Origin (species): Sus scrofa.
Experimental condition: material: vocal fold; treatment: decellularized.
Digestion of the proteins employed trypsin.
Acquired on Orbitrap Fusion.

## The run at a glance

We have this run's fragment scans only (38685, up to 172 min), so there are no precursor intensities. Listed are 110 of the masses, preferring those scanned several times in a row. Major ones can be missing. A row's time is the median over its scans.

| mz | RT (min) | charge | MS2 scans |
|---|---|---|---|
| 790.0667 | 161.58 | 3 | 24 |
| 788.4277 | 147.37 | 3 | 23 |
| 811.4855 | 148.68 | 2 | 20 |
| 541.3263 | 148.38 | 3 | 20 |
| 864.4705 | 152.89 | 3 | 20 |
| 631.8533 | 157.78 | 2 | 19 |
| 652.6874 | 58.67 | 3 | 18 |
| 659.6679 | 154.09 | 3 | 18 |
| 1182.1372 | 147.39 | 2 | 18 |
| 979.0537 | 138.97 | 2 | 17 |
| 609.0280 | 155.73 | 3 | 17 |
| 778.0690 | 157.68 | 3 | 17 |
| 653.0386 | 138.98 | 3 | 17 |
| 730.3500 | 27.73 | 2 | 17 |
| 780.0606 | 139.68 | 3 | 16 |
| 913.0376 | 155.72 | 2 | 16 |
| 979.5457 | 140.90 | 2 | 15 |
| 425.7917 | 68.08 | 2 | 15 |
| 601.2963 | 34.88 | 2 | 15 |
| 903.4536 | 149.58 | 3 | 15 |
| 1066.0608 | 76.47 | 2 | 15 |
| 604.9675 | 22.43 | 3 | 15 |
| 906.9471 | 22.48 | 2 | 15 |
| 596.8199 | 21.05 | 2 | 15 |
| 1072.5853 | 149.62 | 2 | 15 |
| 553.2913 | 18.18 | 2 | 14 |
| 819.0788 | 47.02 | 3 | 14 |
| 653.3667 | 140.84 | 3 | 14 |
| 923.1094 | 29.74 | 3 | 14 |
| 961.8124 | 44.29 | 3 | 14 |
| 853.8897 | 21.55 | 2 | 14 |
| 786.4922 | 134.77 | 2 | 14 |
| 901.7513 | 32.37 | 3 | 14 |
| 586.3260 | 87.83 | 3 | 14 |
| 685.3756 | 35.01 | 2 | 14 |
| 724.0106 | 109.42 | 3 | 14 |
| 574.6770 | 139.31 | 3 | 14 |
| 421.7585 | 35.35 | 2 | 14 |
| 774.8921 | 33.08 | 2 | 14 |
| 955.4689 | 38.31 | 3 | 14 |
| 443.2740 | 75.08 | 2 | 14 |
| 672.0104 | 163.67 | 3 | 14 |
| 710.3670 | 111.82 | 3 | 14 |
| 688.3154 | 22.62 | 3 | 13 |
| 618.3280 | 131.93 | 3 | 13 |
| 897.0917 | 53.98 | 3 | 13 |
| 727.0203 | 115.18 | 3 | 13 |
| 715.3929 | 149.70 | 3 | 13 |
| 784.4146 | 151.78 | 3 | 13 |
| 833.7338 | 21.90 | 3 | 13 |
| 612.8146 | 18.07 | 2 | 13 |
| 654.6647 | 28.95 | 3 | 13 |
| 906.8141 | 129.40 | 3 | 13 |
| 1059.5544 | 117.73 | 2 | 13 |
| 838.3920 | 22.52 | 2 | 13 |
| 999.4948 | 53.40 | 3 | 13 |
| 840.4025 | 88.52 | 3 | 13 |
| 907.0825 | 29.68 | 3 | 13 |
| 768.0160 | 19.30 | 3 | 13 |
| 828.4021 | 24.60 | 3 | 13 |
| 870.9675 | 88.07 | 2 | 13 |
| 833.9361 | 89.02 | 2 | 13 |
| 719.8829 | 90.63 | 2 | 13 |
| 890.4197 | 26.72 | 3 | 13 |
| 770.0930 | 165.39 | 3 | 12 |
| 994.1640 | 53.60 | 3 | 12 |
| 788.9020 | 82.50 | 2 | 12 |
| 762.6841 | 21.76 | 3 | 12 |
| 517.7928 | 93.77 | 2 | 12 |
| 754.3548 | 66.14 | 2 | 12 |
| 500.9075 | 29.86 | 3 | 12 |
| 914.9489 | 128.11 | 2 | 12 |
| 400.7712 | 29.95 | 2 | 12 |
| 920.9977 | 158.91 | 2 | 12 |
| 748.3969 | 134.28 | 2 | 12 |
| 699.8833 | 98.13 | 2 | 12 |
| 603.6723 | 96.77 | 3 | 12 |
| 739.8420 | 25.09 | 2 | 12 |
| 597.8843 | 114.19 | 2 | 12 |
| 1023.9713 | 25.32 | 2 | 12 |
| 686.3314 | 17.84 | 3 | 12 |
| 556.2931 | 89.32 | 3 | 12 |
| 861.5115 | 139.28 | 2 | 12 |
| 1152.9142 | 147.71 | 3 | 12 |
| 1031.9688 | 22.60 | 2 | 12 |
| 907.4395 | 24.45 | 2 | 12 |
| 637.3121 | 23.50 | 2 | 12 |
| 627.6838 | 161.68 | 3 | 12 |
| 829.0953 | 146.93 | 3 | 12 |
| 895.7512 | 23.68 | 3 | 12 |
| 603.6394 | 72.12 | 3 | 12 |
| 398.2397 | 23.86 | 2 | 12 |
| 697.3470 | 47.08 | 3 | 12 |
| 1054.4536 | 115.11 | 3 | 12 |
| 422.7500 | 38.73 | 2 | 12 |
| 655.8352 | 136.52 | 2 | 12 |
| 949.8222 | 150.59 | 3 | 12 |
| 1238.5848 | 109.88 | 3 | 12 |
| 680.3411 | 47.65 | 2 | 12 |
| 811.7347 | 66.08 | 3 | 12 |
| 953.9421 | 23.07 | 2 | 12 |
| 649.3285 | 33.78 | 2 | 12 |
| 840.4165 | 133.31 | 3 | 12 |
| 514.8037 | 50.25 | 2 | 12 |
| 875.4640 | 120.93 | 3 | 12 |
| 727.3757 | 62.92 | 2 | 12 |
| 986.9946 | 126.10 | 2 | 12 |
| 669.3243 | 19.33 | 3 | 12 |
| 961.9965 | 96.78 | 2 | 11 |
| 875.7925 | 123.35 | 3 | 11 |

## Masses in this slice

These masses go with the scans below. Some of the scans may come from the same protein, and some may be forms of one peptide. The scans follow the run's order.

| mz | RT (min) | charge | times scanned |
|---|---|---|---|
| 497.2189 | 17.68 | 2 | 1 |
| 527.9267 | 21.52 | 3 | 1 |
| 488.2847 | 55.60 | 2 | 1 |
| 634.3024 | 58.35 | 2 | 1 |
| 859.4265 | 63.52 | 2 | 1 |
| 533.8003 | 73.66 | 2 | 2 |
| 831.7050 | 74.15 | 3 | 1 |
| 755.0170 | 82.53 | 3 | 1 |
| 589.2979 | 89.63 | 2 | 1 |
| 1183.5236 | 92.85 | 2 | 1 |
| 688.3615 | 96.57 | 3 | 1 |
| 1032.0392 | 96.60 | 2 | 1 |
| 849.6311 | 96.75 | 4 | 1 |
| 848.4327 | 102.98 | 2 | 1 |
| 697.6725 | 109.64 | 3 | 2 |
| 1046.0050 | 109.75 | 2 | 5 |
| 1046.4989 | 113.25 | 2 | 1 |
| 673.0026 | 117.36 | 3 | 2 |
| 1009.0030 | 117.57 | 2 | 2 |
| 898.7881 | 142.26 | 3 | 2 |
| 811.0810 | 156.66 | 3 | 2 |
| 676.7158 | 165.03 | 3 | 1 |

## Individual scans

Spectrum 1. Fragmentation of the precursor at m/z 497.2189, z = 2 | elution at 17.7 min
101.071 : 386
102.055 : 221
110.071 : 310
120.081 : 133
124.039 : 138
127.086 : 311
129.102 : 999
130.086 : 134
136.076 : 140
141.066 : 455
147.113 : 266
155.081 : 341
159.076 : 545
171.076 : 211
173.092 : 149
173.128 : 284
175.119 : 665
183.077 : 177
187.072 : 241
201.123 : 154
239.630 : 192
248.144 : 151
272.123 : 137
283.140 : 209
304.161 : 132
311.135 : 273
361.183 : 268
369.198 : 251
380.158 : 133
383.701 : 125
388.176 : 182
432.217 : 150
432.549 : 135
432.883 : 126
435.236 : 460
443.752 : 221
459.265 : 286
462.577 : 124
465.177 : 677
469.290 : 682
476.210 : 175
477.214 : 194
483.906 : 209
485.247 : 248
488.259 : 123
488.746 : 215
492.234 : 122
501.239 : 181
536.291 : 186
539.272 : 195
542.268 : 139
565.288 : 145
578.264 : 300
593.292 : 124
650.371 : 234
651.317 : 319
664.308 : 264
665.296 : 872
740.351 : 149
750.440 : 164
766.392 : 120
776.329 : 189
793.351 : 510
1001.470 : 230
Interpreted peaks:
y5	665.30
y3	465.18
y1	175.12
y6	793.35
Imm-Q	101.07
y4	578.26
b3-H2O	311.14
a1	102.06
y6-NH3	776.33
y6-H2O^2	388.18
b2-H2O	183.08
a2	173.09
y2	304.16
Proposed peptide: EAQSIC[Carboxymethyl]ER
ID confidence: almost certain, 99%
Protein: AP complex subunit beta (AP2B1, A0A8D1RIH7)

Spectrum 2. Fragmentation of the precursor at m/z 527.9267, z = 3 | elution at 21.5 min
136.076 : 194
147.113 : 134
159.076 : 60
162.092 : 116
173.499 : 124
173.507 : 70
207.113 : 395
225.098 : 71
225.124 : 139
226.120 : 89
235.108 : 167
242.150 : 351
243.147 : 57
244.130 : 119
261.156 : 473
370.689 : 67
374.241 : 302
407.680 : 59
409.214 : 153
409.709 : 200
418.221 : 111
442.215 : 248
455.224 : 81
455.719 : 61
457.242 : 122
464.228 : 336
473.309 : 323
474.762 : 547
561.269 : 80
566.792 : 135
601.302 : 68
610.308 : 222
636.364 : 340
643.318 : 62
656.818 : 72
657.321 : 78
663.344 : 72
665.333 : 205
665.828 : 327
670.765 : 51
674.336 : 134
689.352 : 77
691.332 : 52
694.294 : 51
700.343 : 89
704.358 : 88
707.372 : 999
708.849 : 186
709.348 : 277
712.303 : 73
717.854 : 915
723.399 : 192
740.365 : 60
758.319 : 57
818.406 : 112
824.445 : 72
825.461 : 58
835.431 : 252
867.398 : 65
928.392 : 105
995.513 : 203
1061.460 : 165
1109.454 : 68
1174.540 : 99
Interpreted peaks:
y13^2	717.85
y2	261.16
a2	207.11
y12-NH3^2	665.83
y4	473.31
y3	374.24
y13-NH3^2	709.35
y11^2	610.31
y12-H2O^2	665.33
y9	995.51
Imm-Y	136.08
y6	723.40
y13-H2O^2	708.85
b2	235.11
y10^2	566.79
y12^2	674.34
y1	147.11
y2-NH3	244.13
b9-H2O	928.39
y7	824.45
internal SH	225.10
y11-H2O^2	601.30
b10	1109.45
b7	758.32
y2-H2O	243.15
Proposed peptide: FSQSHGNTSYVINK
ID confidence: almost certain, 99%
Protein: Muscle-restricted coiled-coil protein (A0A8D0MW64)

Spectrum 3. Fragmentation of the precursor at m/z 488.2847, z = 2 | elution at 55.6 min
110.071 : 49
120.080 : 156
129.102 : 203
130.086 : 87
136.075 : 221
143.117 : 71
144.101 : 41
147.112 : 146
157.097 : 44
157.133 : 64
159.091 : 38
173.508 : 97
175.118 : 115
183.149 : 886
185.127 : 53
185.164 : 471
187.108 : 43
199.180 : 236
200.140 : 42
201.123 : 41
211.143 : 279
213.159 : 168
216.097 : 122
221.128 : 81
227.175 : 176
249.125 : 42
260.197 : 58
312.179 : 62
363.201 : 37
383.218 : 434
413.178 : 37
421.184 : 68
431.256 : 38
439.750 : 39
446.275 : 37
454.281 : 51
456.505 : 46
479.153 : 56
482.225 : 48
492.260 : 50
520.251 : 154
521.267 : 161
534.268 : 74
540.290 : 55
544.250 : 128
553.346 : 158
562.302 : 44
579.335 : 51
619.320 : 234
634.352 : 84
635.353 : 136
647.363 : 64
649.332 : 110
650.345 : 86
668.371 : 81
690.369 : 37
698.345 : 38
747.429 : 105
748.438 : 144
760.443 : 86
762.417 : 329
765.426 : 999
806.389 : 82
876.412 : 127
Interpreted peaks: nothing assigned
Proposed peptide: unassigned

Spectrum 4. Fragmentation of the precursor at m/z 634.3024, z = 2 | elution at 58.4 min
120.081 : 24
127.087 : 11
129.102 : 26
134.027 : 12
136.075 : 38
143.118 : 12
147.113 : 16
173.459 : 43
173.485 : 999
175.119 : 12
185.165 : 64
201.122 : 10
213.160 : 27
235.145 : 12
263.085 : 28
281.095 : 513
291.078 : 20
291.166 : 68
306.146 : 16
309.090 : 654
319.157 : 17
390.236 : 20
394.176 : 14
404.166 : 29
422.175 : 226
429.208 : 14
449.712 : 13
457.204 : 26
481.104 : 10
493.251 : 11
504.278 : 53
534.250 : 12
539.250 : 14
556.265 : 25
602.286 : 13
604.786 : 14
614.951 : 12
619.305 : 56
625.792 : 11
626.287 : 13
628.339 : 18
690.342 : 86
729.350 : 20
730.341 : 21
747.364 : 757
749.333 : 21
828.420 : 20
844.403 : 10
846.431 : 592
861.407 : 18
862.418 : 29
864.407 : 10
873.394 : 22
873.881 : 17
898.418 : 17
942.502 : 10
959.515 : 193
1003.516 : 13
Interpreted peaks:
y8	747.36
b2	309.09
y9	846.43
a2	281.10
b3	422.18
y10	959.52
y7	690.34
y3	291.17
internal IV-CO	185.17
y6	619.31
y5	504.28
b3-H2O	404.17
internal IV	213.16
y1-H2O	129.10
Imm-F	120.08
y8-NH3	730.34
b2-H2O	291.08
y8-H2O	729.35
y4	390.24
y9-H2O	828.42
y1	147.11
a3	394.18
a1	134.03
precursor-NH3^2	625.79
Proposed peptide: C[Carboxymethyl]FIVGADNVGSK
ID confidence: almost certain, 99%
Protein: Large ribosomal subunit protein uL10 (RPLP0, Q29214)

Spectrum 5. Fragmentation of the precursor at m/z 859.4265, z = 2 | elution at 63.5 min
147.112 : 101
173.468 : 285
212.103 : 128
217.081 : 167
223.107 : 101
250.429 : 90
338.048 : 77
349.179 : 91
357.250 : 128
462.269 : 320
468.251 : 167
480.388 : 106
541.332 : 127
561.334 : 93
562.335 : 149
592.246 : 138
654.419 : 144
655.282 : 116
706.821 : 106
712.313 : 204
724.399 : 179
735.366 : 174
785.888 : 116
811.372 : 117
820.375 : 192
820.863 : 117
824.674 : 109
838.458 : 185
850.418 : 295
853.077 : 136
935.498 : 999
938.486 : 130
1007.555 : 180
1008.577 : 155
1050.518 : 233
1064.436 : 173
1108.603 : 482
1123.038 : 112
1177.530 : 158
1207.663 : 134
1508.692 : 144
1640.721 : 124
Interpreted peaks:
y10	1108.60
precursor-H2O^2	850.42
y9	1007.56
y13^2	735.37
b9	1064.44
b10	1177.53
y6	654.42
b5-H2O	592.25
y11	1207.66
y3	357.25
y5	541.33
y14^2	785.89
y1	147.11
Proposed peptide: FTC[Carboxymethyl]TVTHTDLPSPLK
ID confidence: almost certain, 99%
Protein: Ig mu chain C region (A0A8D0SB03)

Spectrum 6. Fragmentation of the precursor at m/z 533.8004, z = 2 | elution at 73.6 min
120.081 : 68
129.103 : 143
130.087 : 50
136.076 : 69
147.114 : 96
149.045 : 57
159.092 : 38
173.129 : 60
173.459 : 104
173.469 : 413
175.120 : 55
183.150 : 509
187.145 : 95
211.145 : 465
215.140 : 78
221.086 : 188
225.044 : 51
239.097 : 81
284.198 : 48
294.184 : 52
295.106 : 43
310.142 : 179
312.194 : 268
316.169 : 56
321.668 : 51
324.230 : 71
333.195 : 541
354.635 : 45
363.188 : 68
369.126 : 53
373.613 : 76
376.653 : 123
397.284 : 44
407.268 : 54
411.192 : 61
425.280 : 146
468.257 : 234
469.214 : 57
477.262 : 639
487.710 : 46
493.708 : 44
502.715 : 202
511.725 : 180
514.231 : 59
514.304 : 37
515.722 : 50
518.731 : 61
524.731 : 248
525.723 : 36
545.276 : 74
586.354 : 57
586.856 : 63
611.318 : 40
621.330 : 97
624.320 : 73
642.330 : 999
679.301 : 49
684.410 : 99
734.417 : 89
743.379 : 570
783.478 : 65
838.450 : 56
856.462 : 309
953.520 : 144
Interpreted peaks:
y5	642.33
y8^2	477.26
y6	743.38
y2	333.20
a2	183.15
b2	211.15
y7	856.46
internal PLT	312.19
y8-H2O^2	468.26
internal PPD	310.14
b4	425.28
y8	953.52
y1-H2O	129.10
internal PLTPPD	621.33
y1	147.11
internal LT-CO	187.15
b7	734.42
internal LT	215.14
y4	545.28
y5-H2O	624.32
b3	324.23
y6-H2O^2	363.19
internal TPPD	411.19
y7-H2O	838.45
y2-NH3	316.17
b4-H2O	407.27
internal PLT-H2O	294.18
y5^2	321.67
y1-NH3	130.09
a4	397.28
Imm-W	159.09
Proposed peptide: LPLTPPDWK
ID confidence: almost certain, 99%
Protein: Cytidine monophosphate-N-acetylneuraminic acid hydroxylase (A0A4X1VGH1)
Likely interfering peptide: IGIVGLPNVGK/2 at m/z 533.83, with b3 284.20, y5 514.30, y7 684.41, y8 783.48

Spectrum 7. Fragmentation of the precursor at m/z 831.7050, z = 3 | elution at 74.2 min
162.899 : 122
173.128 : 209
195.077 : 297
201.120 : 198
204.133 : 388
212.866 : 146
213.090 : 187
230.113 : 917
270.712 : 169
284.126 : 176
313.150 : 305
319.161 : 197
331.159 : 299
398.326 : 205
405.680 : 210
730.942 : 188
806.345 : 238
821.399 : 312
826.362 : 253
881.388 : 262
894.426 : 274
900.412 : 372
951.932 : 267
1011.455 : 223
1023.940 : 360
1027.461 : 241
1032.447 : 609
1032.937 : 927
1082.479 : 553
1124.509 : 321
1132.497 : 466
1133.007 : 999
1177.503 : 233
Interpreted peaks:
y19^2 iso1	1133.01
b2	230.11
y17^2	1032.45
y19^2	1132.50
y2	204.13
y17-NH3^2	1023.94
b3-H2O	313.15
b3	331.16
y15^2	894.43
y16^2	951.93
y7-H2O	881.39
y8	1027.46
y3	319.16
b2-NH3	213.09
Proposed peptide: TQTVC[Carboxymethyl]DFTNGELVQHQEWDGK
ID confidence: highly likely, 90%
Protein: Cytosolic fatty-acid binding proteins domain-containing protein (A0A8D0WWD7)

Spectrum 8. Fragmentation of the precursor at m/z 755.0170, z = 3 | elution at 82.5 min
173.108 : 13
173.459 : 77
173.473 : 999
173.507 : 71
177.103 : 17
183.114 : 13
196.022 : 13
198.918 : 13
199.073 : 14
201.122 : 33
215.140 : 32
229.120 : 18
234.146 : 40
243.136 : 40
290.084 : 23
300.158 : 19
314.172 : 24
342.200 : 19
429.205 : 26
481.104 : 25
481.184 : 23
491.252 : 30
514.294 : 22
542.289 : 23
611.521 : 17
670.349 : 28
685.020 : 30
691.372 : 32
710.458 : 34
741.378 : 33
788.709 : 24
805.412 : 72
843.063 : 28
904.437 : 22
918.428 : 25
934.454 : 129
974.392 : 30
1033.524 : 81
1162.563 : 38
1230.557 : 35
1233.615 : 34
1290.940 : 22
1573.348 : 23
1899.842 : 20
Interpreted peaks:
y8	934.45
y9	1033.52
y7	805.41
b2	243.14
y2	234.15
y10	1162.56
b11	1230.56
y11	1233.62
b7	741.38
y6	691.37
a2	215.14
y4	491.25
b4	429.21
b3	314.17
b5	542.29
a5	514.29
internal ADI	300.16
Proposed peptide: LEADIAQC[Carboxymethyl]QAEVENSIQESK
ID confidence: almost certain, 99%
Protein: Myosin-13 (MYH13, A0A8D1LN01)

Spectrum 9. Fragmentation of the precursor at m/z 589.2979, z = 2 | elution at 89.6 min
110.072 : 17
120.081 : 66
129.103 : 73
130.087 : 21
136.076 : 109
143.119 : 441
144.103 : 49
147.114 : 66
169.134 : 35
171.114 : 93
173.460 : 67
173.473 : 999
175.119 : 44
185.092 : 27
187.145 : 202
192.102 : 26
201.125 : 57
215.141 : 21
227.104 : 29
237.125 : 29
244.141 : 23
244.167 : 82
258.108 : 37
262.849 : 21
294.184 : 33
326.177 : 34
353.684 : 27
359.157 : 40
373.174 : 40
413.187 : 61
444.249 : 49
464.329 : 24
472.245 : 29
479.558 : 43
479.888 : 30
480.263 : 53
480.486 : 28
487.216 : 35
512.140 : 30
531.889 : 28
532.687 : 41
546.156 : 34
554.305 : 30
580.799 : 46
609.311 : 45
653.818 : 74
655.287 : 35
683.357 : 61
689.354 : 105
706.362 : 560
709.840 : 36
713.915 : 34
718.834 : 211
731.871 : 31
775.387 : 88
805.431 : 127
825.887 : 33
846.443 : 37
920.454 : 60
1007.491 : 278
Interpreted peaks:
y5	706.36
a2	143.12
y8	1007.49
y6	805.43
b2	171.11
y1-H2O	129.10
y1	147.11
Imm-F	120.08
internal PEW	413.19
y7	920.45
y3	480.26
a5	444.25
y4	609.31
b4	373.17
y2	294.18
b5	472.25
y5^2	353.68
y1-NH3	130.09
Proposed peptide: GISDVPEWFK
ID confidence: almost certain, 99%
Protein: Acetoacetyl-CoA synthetase (A0A8D1PCU6)

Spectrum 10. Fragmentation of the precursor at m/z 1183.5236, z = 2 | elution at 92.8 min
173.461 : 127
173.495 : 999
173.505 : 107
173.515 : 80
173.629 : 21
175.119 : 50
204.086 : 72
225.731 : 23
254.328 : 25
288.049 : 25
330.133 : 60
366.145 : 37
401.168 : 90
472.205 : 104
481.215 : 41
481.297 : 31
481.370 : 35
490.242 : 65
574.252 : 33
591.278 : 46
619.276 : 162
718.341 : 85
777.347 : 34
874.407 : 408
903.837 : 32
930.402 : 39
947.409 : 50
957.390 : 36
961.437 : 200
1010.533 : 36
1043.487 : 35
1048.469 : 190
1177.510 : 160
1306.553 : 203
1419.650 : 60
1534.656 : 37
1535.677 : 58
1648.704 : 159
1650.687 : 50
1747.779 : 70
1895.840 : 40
Interpreted peaks:
y7	874.41
y11	1306.55
y8	961.44
y9	1048.47
b6	619.28
y10	1177.51
y14	1648.70
b5	472.21
b4	401.17
b7	718.34
b17	1747.78
y3	490.24
y12	1419.65
y1	175.12
b9	947.41
a6	591.28
y13	1534.66
y6	777.35
Proposed peptide: AAEEAFVNDIEESSPGTEWER
ID confidence: almost certain, 99%
Protein: Clathrin light chain (A0A480WH11)

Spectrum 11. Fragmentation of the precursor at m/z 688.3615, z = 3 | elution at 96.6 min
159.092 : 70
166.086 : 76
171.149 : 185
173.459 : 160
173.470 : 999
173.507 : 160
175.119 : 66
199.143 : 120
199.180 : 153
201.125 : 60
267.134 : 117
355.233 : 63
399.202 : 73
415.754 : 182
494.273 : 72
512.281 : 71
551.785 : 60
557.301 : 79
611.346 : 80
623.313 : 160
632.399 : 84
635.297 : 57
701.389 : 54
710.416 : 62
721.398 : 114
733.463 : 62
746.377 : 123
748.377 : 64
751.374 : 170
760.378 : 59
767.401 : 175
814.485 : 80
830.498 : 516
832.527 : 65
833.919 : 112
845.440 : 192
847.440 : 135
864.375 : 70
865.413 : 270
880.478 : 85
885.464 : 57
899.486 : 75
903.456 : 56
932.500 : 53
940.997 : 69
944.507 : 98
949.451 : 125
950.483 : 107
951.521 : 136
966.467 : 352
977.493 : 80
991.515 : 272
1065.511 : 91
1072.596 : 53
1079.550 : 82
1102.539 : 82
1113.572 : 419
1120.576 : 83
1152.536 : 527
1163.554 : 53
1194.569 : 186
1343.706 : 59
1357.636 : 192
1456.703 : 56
Interpreted peaks:
y8	830.50
y9	991.52
b7	845.44
a2	171.15
y8^2	415.75
b2	199.14
b8	944.51
y6	632.40
y10-NH3	1102.54
Proposed peptide: VVIFQEEVQC[Carboxymethyl]PTSLSVVK
ID confidence: highly likely, 90%
Protein: Muscle-restricted coiled-coil protein (A0A8D0MW64)

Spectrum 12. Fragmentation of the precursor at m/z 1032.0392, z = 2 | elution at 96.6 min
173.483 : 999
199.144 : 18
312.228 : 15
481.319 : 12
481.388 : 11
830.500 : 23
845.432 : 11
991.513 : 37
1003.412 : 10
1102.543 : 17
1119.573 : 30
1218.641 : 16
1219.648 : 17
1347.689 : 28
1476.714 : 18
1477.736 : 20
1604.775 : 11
The same neutral mass as scan 11, in a different charge state and at about the same time. The peaks in common include that scan's b2, b7, y8 and y9.
Interpreted peaks:
y9	991.51
y10	1119.57
y12	1347.69
y8	830.50
y13	1476.71
b2	199.14
y10-NH3	1102.54
y11 iso1	1219.65
y11	1218.64
b3	312.23
y14	1604.78
b7	845.43
Proposed peptide: VVIFQEEVQC[Carboxymethyl]PTSLSVVK
ID confidence: almost certain, 99%
Protein: Muscle-restricted coiled-coil protein (A0A8D0MW64)

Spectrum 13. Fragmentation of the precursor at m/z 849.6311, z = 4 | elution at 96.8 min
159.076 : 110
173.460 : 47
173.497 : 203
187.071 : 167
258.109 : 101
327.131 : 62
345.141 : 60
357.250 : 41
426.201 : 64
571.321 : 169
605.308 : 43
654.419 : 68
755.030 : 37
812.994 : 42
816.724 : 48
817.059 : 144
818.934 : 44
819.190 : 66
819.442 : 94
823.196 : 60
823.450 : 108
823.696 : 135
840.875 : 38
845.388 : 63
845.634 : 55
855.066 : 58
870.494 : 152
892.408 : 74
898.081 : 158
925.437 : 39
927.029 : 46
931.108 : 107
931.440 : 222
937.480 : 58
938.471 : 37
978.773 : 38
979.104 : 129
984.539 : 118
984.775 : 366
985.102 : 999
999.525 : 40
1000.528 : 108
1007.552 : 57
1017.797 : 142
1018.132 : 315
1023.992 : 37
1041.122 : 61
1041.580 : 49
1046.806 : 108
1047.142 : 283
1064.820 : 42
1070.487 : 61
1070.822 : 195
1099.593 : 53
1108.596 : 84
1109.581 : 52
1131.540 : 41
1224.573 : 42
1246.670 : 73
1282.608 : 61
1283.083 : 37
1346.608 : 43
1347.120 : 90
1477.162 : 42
Relative to scan 5, this peptide measures about 1677.66 Da heavier. Recurring here: that scan's y3, y6, y9 and y10.
Interpreted peaks:
y25^3 iso1	985.10
y25^3	984.78
y26^3 iso1	1018.13
y27^3 iso1	1047.14
y24^3 iso1	931.44
y28^3 iso1	1070.82
b2	187.07
y23^3	898.08
y8	870.49
y26^3	1017.80
a2	159.08
y27^3	1046.81
y24^3	931.11
b3	258.11
y23^2 iso1	1347.12
y10	1108.60
y6	654.42
b5-H2O	426.20
b4-H2O	327.13
y28^3	1070.49
b4	345.14
y22^3	855.07
y16^2	937.48
y9	1007.55
y21^3	816.72
y23^2	1346.61
y21^2	1224.57
y3	357.25
y20^2	1131.54
Proposed peptide: GEASVC[Carboxymethyl]VEDWESGDRFTC[Carboxymethyl]TVTHTDLPSPLK
ID confidence: almost certain, 99%
Protein: Ig mu chain C region (A0A8D0SB03)

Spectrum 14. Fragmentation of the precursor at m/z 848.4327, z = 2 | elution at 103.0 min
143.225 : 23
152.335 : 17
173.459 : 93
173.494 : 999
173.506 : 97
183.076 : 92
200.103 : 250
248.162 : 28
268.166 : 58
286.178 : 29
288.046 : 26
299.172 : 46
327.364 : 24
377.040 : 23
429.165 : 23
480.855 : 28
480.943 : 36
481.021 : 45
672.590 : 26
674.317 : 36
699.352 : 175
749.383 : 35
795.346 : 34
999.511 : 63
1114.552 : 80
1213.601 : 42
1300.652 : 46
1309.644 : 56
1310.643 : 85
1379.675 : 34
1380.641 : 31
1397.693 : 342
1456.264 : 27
Interpreted peaks:
y12	1397.69
b2	200.10
y12^2	699.35
b2-NH3	183.08
y9	1114.55
y8	999.51
b3	299.17
y11	1300.65
y10	1213.60
internal PSVDFQ	674.32
y12-H2O	1379.68
y12-NH3	1380.64
y2	248.16
Proposed peptide: AQVPSVDFQSFLETK
ID confidence: almost certain, 99%
Protein: Trimethyllysine dioxygenase, mitochondrial (A0A8D0NPK4)

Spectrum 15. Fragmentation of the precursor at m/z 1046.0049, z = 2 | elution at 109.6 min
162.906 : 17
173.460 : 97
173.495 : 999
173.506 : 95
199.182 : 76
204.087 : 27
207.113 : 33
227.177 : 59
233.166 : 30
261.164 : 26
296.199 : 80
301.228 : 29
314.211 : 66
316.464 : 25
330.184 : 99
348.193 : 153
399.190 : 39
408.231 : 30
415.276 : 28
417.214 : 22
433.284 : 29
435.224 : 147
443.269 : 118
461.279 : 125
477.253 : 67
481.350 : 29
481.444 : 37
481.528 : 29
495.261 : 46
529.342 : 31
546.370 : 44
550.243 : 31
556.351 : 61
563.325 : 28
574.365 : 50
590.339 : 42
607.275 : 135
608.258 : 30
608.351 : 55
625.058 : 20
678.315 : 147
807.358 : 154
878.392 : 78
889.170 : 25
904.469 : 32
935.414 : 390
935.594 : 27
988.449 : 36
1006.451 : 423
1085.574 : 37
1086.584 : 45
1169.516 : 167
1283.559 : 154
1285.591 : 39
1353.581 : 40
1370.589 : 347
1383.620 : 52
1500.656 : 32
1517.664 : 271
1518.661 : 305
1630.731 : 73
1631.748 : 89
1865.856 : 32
Interpreted peaks:
y12	1006.45
y11	935.41
y15	1370.59
y16 iso1	1518.66
y16	1517.66
y13	1169.52
y9	807.36
y14	1283.56
y4	348.19
y5	435.22
y8	678.32
y7	607.28
b4	461.28
b4-H2O	443.27
b3-H2O	296.20
y10	878.39
a2	199.18
b3	314.21
b5-H2O	556.35
b2	227.18
b5	574.37
internal SFLF	495.26
b9 iso1	1086.58
a5	546.37
b9	1085.57
y12-H2O	988.45
internal FLF	408.23
a4	433.28
y5-H2O	417.21
Proposed peptide: LLSFLFSNYAGAEAGDSGGSK
ID confidence: almost certain, 99%
Protein: Myosin-13 (MYH13, A0A8D1LN01)

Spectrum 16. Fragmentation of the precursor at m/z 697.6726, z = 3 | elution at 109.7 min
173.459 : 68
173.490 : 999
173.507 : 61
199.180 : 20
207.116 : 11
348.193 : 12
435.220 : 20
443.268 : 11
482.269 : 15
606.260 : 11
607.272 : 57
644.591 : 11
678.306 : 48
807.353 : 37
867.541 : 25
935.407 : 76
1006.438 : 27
Same neutral mass as scan 15, at another charge and at about the same time. Shared peaks include scan 15's y4, y5, y7, y8, y9, y11 and y12.
Interpreted peaks:
y11	935.41
y7	607.27
y8	678.31
y9	807.35
y12	1006.44
a2	199.18
y5	435.22
y4	348.19
b4-H2O	443.27
Proposed peptide: LLSFLFSNYAGAEAGDSGGSK
ID confidence: highly likely, 90%
Protein: Myosin-13 (MYH13, A0A8D1LN01)

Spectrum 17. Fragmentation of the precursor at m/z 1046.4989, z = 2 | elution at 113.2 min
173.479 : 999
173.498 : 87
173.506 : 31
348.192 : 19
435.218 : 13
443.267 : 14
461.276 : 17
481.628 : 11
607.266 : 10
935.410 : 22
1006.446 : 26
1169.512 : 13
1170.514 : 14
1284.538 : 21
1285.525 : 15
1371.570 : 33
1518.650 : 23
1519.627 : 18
Compared with scan 16, this peptide measures about 0.99 Da heavier. Recurring here: that scan's y4, y5, y7, y11 and y12.
Interpreted peaks:
y15	1371.57
y12	1006.45
y16	1518.65
y11	935.41
y14	1284.54
y4	348.19
b4	461.28
b4-H2O	443.27
y13 iso1	1170.51
y13	1169.51
y5	435.22
y7	607.27
Proposed peptide: LLSFLFSN[Deamidated]YAGAEAGDSGGSK
ID confidence: almost certain, 98%
Protein: Myosin-13 (MYH13, A0A8D1LN01)

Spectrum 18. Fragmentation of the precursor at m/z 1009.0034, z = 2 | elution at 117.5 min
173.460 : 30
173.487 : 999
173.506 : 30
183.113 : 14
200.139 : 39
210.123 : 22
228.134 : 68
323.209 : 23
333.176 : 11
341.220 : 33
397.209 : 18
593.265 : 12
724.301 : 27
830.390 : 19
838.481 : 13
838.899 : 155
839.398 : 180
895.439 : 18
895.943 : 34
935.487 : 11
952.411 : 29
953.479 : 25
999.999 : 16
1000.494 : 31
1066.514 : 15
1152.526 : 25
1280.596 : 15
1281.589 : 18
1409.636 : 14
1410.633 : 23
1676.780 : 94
Interpreted peaks:
y15^2 iso1	839.40
y15^2	838.90
y15	1676.78
b2	228.13
a2	200.14
y16^2 iso1	895.94
b3	341.22
precursor-NH3^2	1000.49
y8	952.41
y6	724.30
y10	1152.53
b3-H2O	323.21
y12 iso1	1410.63
b2-H2O	210.12
y15-NH3^2	830.39
y11 iso1	1281.59
internal PGLE	397.21
y16^2	895.44
precursor-H2O^2	1000.00
y11	1280.60
y12	1409.64
y5	593.27
b9-NH3	935.49
y3	333.18
Proposed peptide: QVIPGLEQSLLDMC[Carboxymethyl]VGEK
ID confidence: almost certain, 99%
Protein: peptidylprolyl isomerase (A0A4X1WDW0)

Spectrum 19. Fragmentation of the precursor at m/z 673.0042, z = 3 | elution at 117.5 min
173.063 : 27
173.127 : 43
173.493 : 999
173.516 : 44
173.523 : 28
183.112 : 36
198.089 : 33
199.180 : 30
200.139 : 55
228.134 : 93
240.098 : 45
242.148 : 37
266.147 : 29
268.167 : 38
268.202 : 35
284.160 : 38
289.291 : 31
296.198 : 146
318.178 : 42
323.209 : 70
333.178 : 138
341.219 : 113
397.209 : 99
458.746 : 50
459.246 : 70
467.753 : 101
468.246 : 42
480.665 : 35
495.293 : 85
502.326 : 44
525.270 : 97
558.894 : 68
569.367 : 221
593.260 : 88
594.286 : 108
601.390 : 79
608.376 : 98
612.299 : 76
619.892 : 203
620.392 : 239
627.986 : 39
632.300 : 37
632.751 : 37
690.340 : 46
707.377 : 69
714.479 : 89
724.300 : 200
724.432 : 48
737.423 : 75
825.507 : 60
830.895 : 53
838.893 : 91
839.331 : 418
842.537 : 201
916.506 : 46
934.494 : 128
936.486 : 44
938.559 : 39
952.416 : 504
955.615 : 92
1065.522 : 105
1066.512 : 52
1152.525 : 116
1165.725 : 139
Same neutral mass as scan 18, at another charge and at about the same time. Recurring here: scan 18's b2, b3, y3, y5, y6, y8, y10 and y15^2.
Interpreted peaks:
y8	952.42
y7	839.33
y6	724.30
y3	333.18
b9-H2O	934.49
y10	1152.53
b3	341.22
internal PGLE	397.21
b6	608.38
internal PGLEQ	525.27
b2	228.13
y15^2	838.89
y5	593.26
b5	495.29
internal PGLEQS	612.30
b7	737.42
b3-H2O	323.21
a2	200.14
internal IPG	268.17
Proposed peptide: QVIPGLEQSLLDMC[Carboxymethyl]VGEK
ID confidence: almost certain, 99%
Protein: peptidylprolyl isomerase (A0A4X1WDW0)

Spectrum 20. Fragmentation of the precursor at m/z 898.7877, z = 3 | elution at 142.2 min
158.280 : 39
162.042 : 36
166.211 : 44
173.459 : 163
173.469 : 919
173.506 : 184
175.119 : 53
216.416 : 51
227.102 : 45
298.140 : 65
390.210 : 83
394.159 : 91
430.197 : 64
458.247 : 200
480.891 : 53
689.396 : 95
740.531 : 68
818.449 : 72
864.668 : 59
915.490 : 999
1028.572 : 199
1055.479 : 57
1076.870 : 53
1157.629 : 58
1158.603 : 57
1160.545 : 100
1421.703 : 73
Interpreted peaks:
y8	915.49
y8^2	458.25
y9	1028.57
b10	1160.55
y6	689.40
internal TYE	394.16
y3	390.21
y12	1421.70
y7	818.45
b3-H2O	298.14
b4	430.20
y10	1157.63
y1	175.12
internal PE	227.10
Proposed peptide: DTVNPLYDEILTYEIPESVLSQR
ID confidence: highly likely, 90%
Protein: Synaptotagmin-like protein 4 (SYTL4, A0A8D1Y5H9)

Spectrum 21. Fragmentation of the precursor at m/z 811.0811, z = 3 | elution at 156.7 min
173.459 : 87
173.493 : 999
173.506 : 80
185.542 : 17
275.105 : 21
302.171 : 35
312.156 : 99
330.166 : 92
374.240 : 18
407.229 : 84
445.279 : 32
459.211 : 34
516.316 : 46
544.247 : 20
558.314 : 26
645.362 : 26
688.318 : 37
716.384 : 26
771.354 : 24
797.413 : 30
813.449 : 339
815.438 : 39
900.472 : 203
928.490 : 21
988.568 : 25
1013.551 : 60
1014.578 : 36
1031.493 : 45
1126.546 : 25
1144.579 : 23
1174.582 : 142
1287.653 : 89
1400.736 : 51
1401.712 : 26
Interpreted peaks:
y8	813.45
y9	900.47
y11	1174.58
b3-H2O	312.16
b3	330.17
y12	1287.65
y8^2	407.23
y10	1013.55
y13	1400.74
y5	516.32
b9	1031.49
b6	688.32
a3	302.17
b4	459.21
y4	445.28
y6	645.36
b7-H2O	771.35
b10	1144.58
internal LC[Carboxymethyl]	275.11
y3	374.24
Proposed peptide: [Acetyl]-SSIEQTTEILLC[Carboxymethyl]LSPAEAANLK
ID confidence: almost certain, 99%
Protein: Cytidine monophosphate-N-acetylneuraminic acid hydroxylase (A0A4X1VGH1)

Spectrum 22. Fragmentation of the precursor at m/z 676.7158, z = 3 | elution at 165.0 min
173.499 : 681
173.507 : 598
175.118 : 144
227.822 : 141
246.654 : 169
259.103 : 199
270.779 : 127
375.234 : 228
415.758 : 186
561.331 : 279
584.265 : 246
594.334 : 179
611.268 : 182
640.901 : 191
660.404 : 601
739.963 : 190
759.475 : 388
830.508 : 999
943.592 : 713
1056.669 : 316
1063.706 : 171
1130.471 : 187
Interpreted peaks:
y7	830.51
y8	943.59
y5	660.40
y6	759.48
y9	1056.67
y4	561.33
b6-H2O	584.27
y3	375.23
internal SGN	259.10
y11-NH3^2	640.90
y7^2	415.76
y1	175.12
Proposed peptide: ETSGNLEQLLLAVVK[Carboxymethyl]SIR
ID confidence: about even, 40%
Protein: Annexin (ANXA5, A0A8D0QF74), if the peptide is right

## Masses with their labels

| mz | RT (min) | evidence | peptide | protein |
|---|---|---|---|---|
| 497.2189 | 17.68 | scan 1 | EAQSIC[Carboxymethyl]ER | AP2B1 |
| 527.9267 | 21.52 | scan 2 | FSQSHGNTSYVINK | Muscle-restricted coiled-coil protein (A0A8D0MW64) |
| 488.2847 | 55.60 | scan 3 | unknown | - |
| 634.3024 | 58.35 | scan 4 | C[Carboxymethyl]FIVGADNVGSK | RPLP0 |
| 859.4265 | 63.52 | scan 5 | FTC[Carboxymethyl]TVTHTDLPSPLK | Ig mu chain C region (A0A8D0SB03) |
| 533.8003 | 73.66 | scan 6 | LPLTPPDWK | Cytidine monophosphate-N-acetylneuraminic acid hydroxylase (A0A4X1VGH1) |
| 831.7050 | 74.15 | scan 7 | TQTVC[Carboxymethyl]DFTNGELVQHQEWDGK | Cytosolic fatty-acid binding proteins domain-containing protein (A0A8D0WWD7) |
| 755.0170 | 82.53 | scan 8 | LEADIAQC[Carboxymethyl]QAEVENSIQESK | MYH13 |
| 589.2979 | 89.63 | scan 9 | GISDVPEWFK | Acetoacetyl-CoA synthetase (A0A8D1PCU6) |
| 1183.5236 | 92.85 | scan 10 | AAEEAFVNDIEESSPGTEWER | Clathrin light chain (A0A480WH11) |
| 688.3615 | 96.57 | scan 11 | VVIFQEEVQC[Carboxymethyl]PTSLSVVK | Muscle-restricted coiled-coil protein (A0A8D0MW64) |
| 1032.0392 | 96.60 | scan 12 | VVIFQEEVQC[Carboxymethyl]PTSLSVVK | Muscle-restricted coiled-coil protein (A0A8D0MW64) |
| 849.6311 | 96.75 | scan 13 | GEASVC[Carboxymethyl]VEDWESGDRFTC[Carboxymethyl]TVTHTDLPSPLK | Ig mu chain C region (A0A8D0SB03) |
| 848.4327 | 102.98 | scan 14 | AQVPSVDFQSFLETK | Trimethyllysine dioxygenase, mitochondrial (A0A8D0NPK4) |
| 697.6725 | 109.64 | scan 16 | LLSFLFSNYAGAEAGDSGGSK | MYH13 |
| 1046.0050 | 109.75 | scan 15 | LLSFLFSNYAGAEAGDSGGSK | MYH13 |
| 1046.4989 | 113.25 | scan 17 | LLSFLFSN[Deamidated]YAGAEAGDSGGSK | MYH13 |
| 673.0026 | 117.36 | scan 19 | QVIPGLEQSLLDMC[Carboxymethyl]VGEK | peptidylprolyl isomerase (A0A4X1WDW0) |
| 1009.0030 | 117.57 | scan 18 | QVIPGLEQSLLDMC[Carboxymethyl]VGEK | peptidylprolyl isomerase (A0A4X1WDW0) |
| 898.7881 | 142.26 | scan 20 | DTVNPLYDEILTYEIPESVLSQR | SYTL4 |
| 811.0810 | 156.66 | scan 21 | [Acetyl]-SSIEQTTEILLC[Carboxymethyl]LSPAEAANLK | Cytidine monophosphate-N-acetylneuraminic acid hydroxylase (A0A4X1VGH1) |
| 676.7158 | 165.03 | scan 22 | ETSGNLEQLLLAVVK[Carboxymethyl]SIR (only a guess) | ANXA5, if the peptide is right |

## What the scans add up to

- Scans 2, 11 and 12: 2 peptides of Muscle-restricted coiled-coil protein (A0A8D0MW64). These scans cover residues 75-88 and 132-149 of its 363 residues.
- Scans 5 and 13: 2 peptides of Ig mu chain C region (A0A8D0SB03). These scans cover residues 357-386 of its 526 residues.
- Scans 6 and 21: 2 peptides of Cytidine monophosphate-N-acetylneuraminic acid hydroxylase (A0A4X1VGH1). These scans cover residues 2-23 and 562-570 of its 577 residues.
- Scans 8, 15, 16 and 17: 2 peptides of Myosin-13 (MYH13, A0A8D1LN01). These scans cover residues 618-638 and 1734-1753 of its 1938 residues.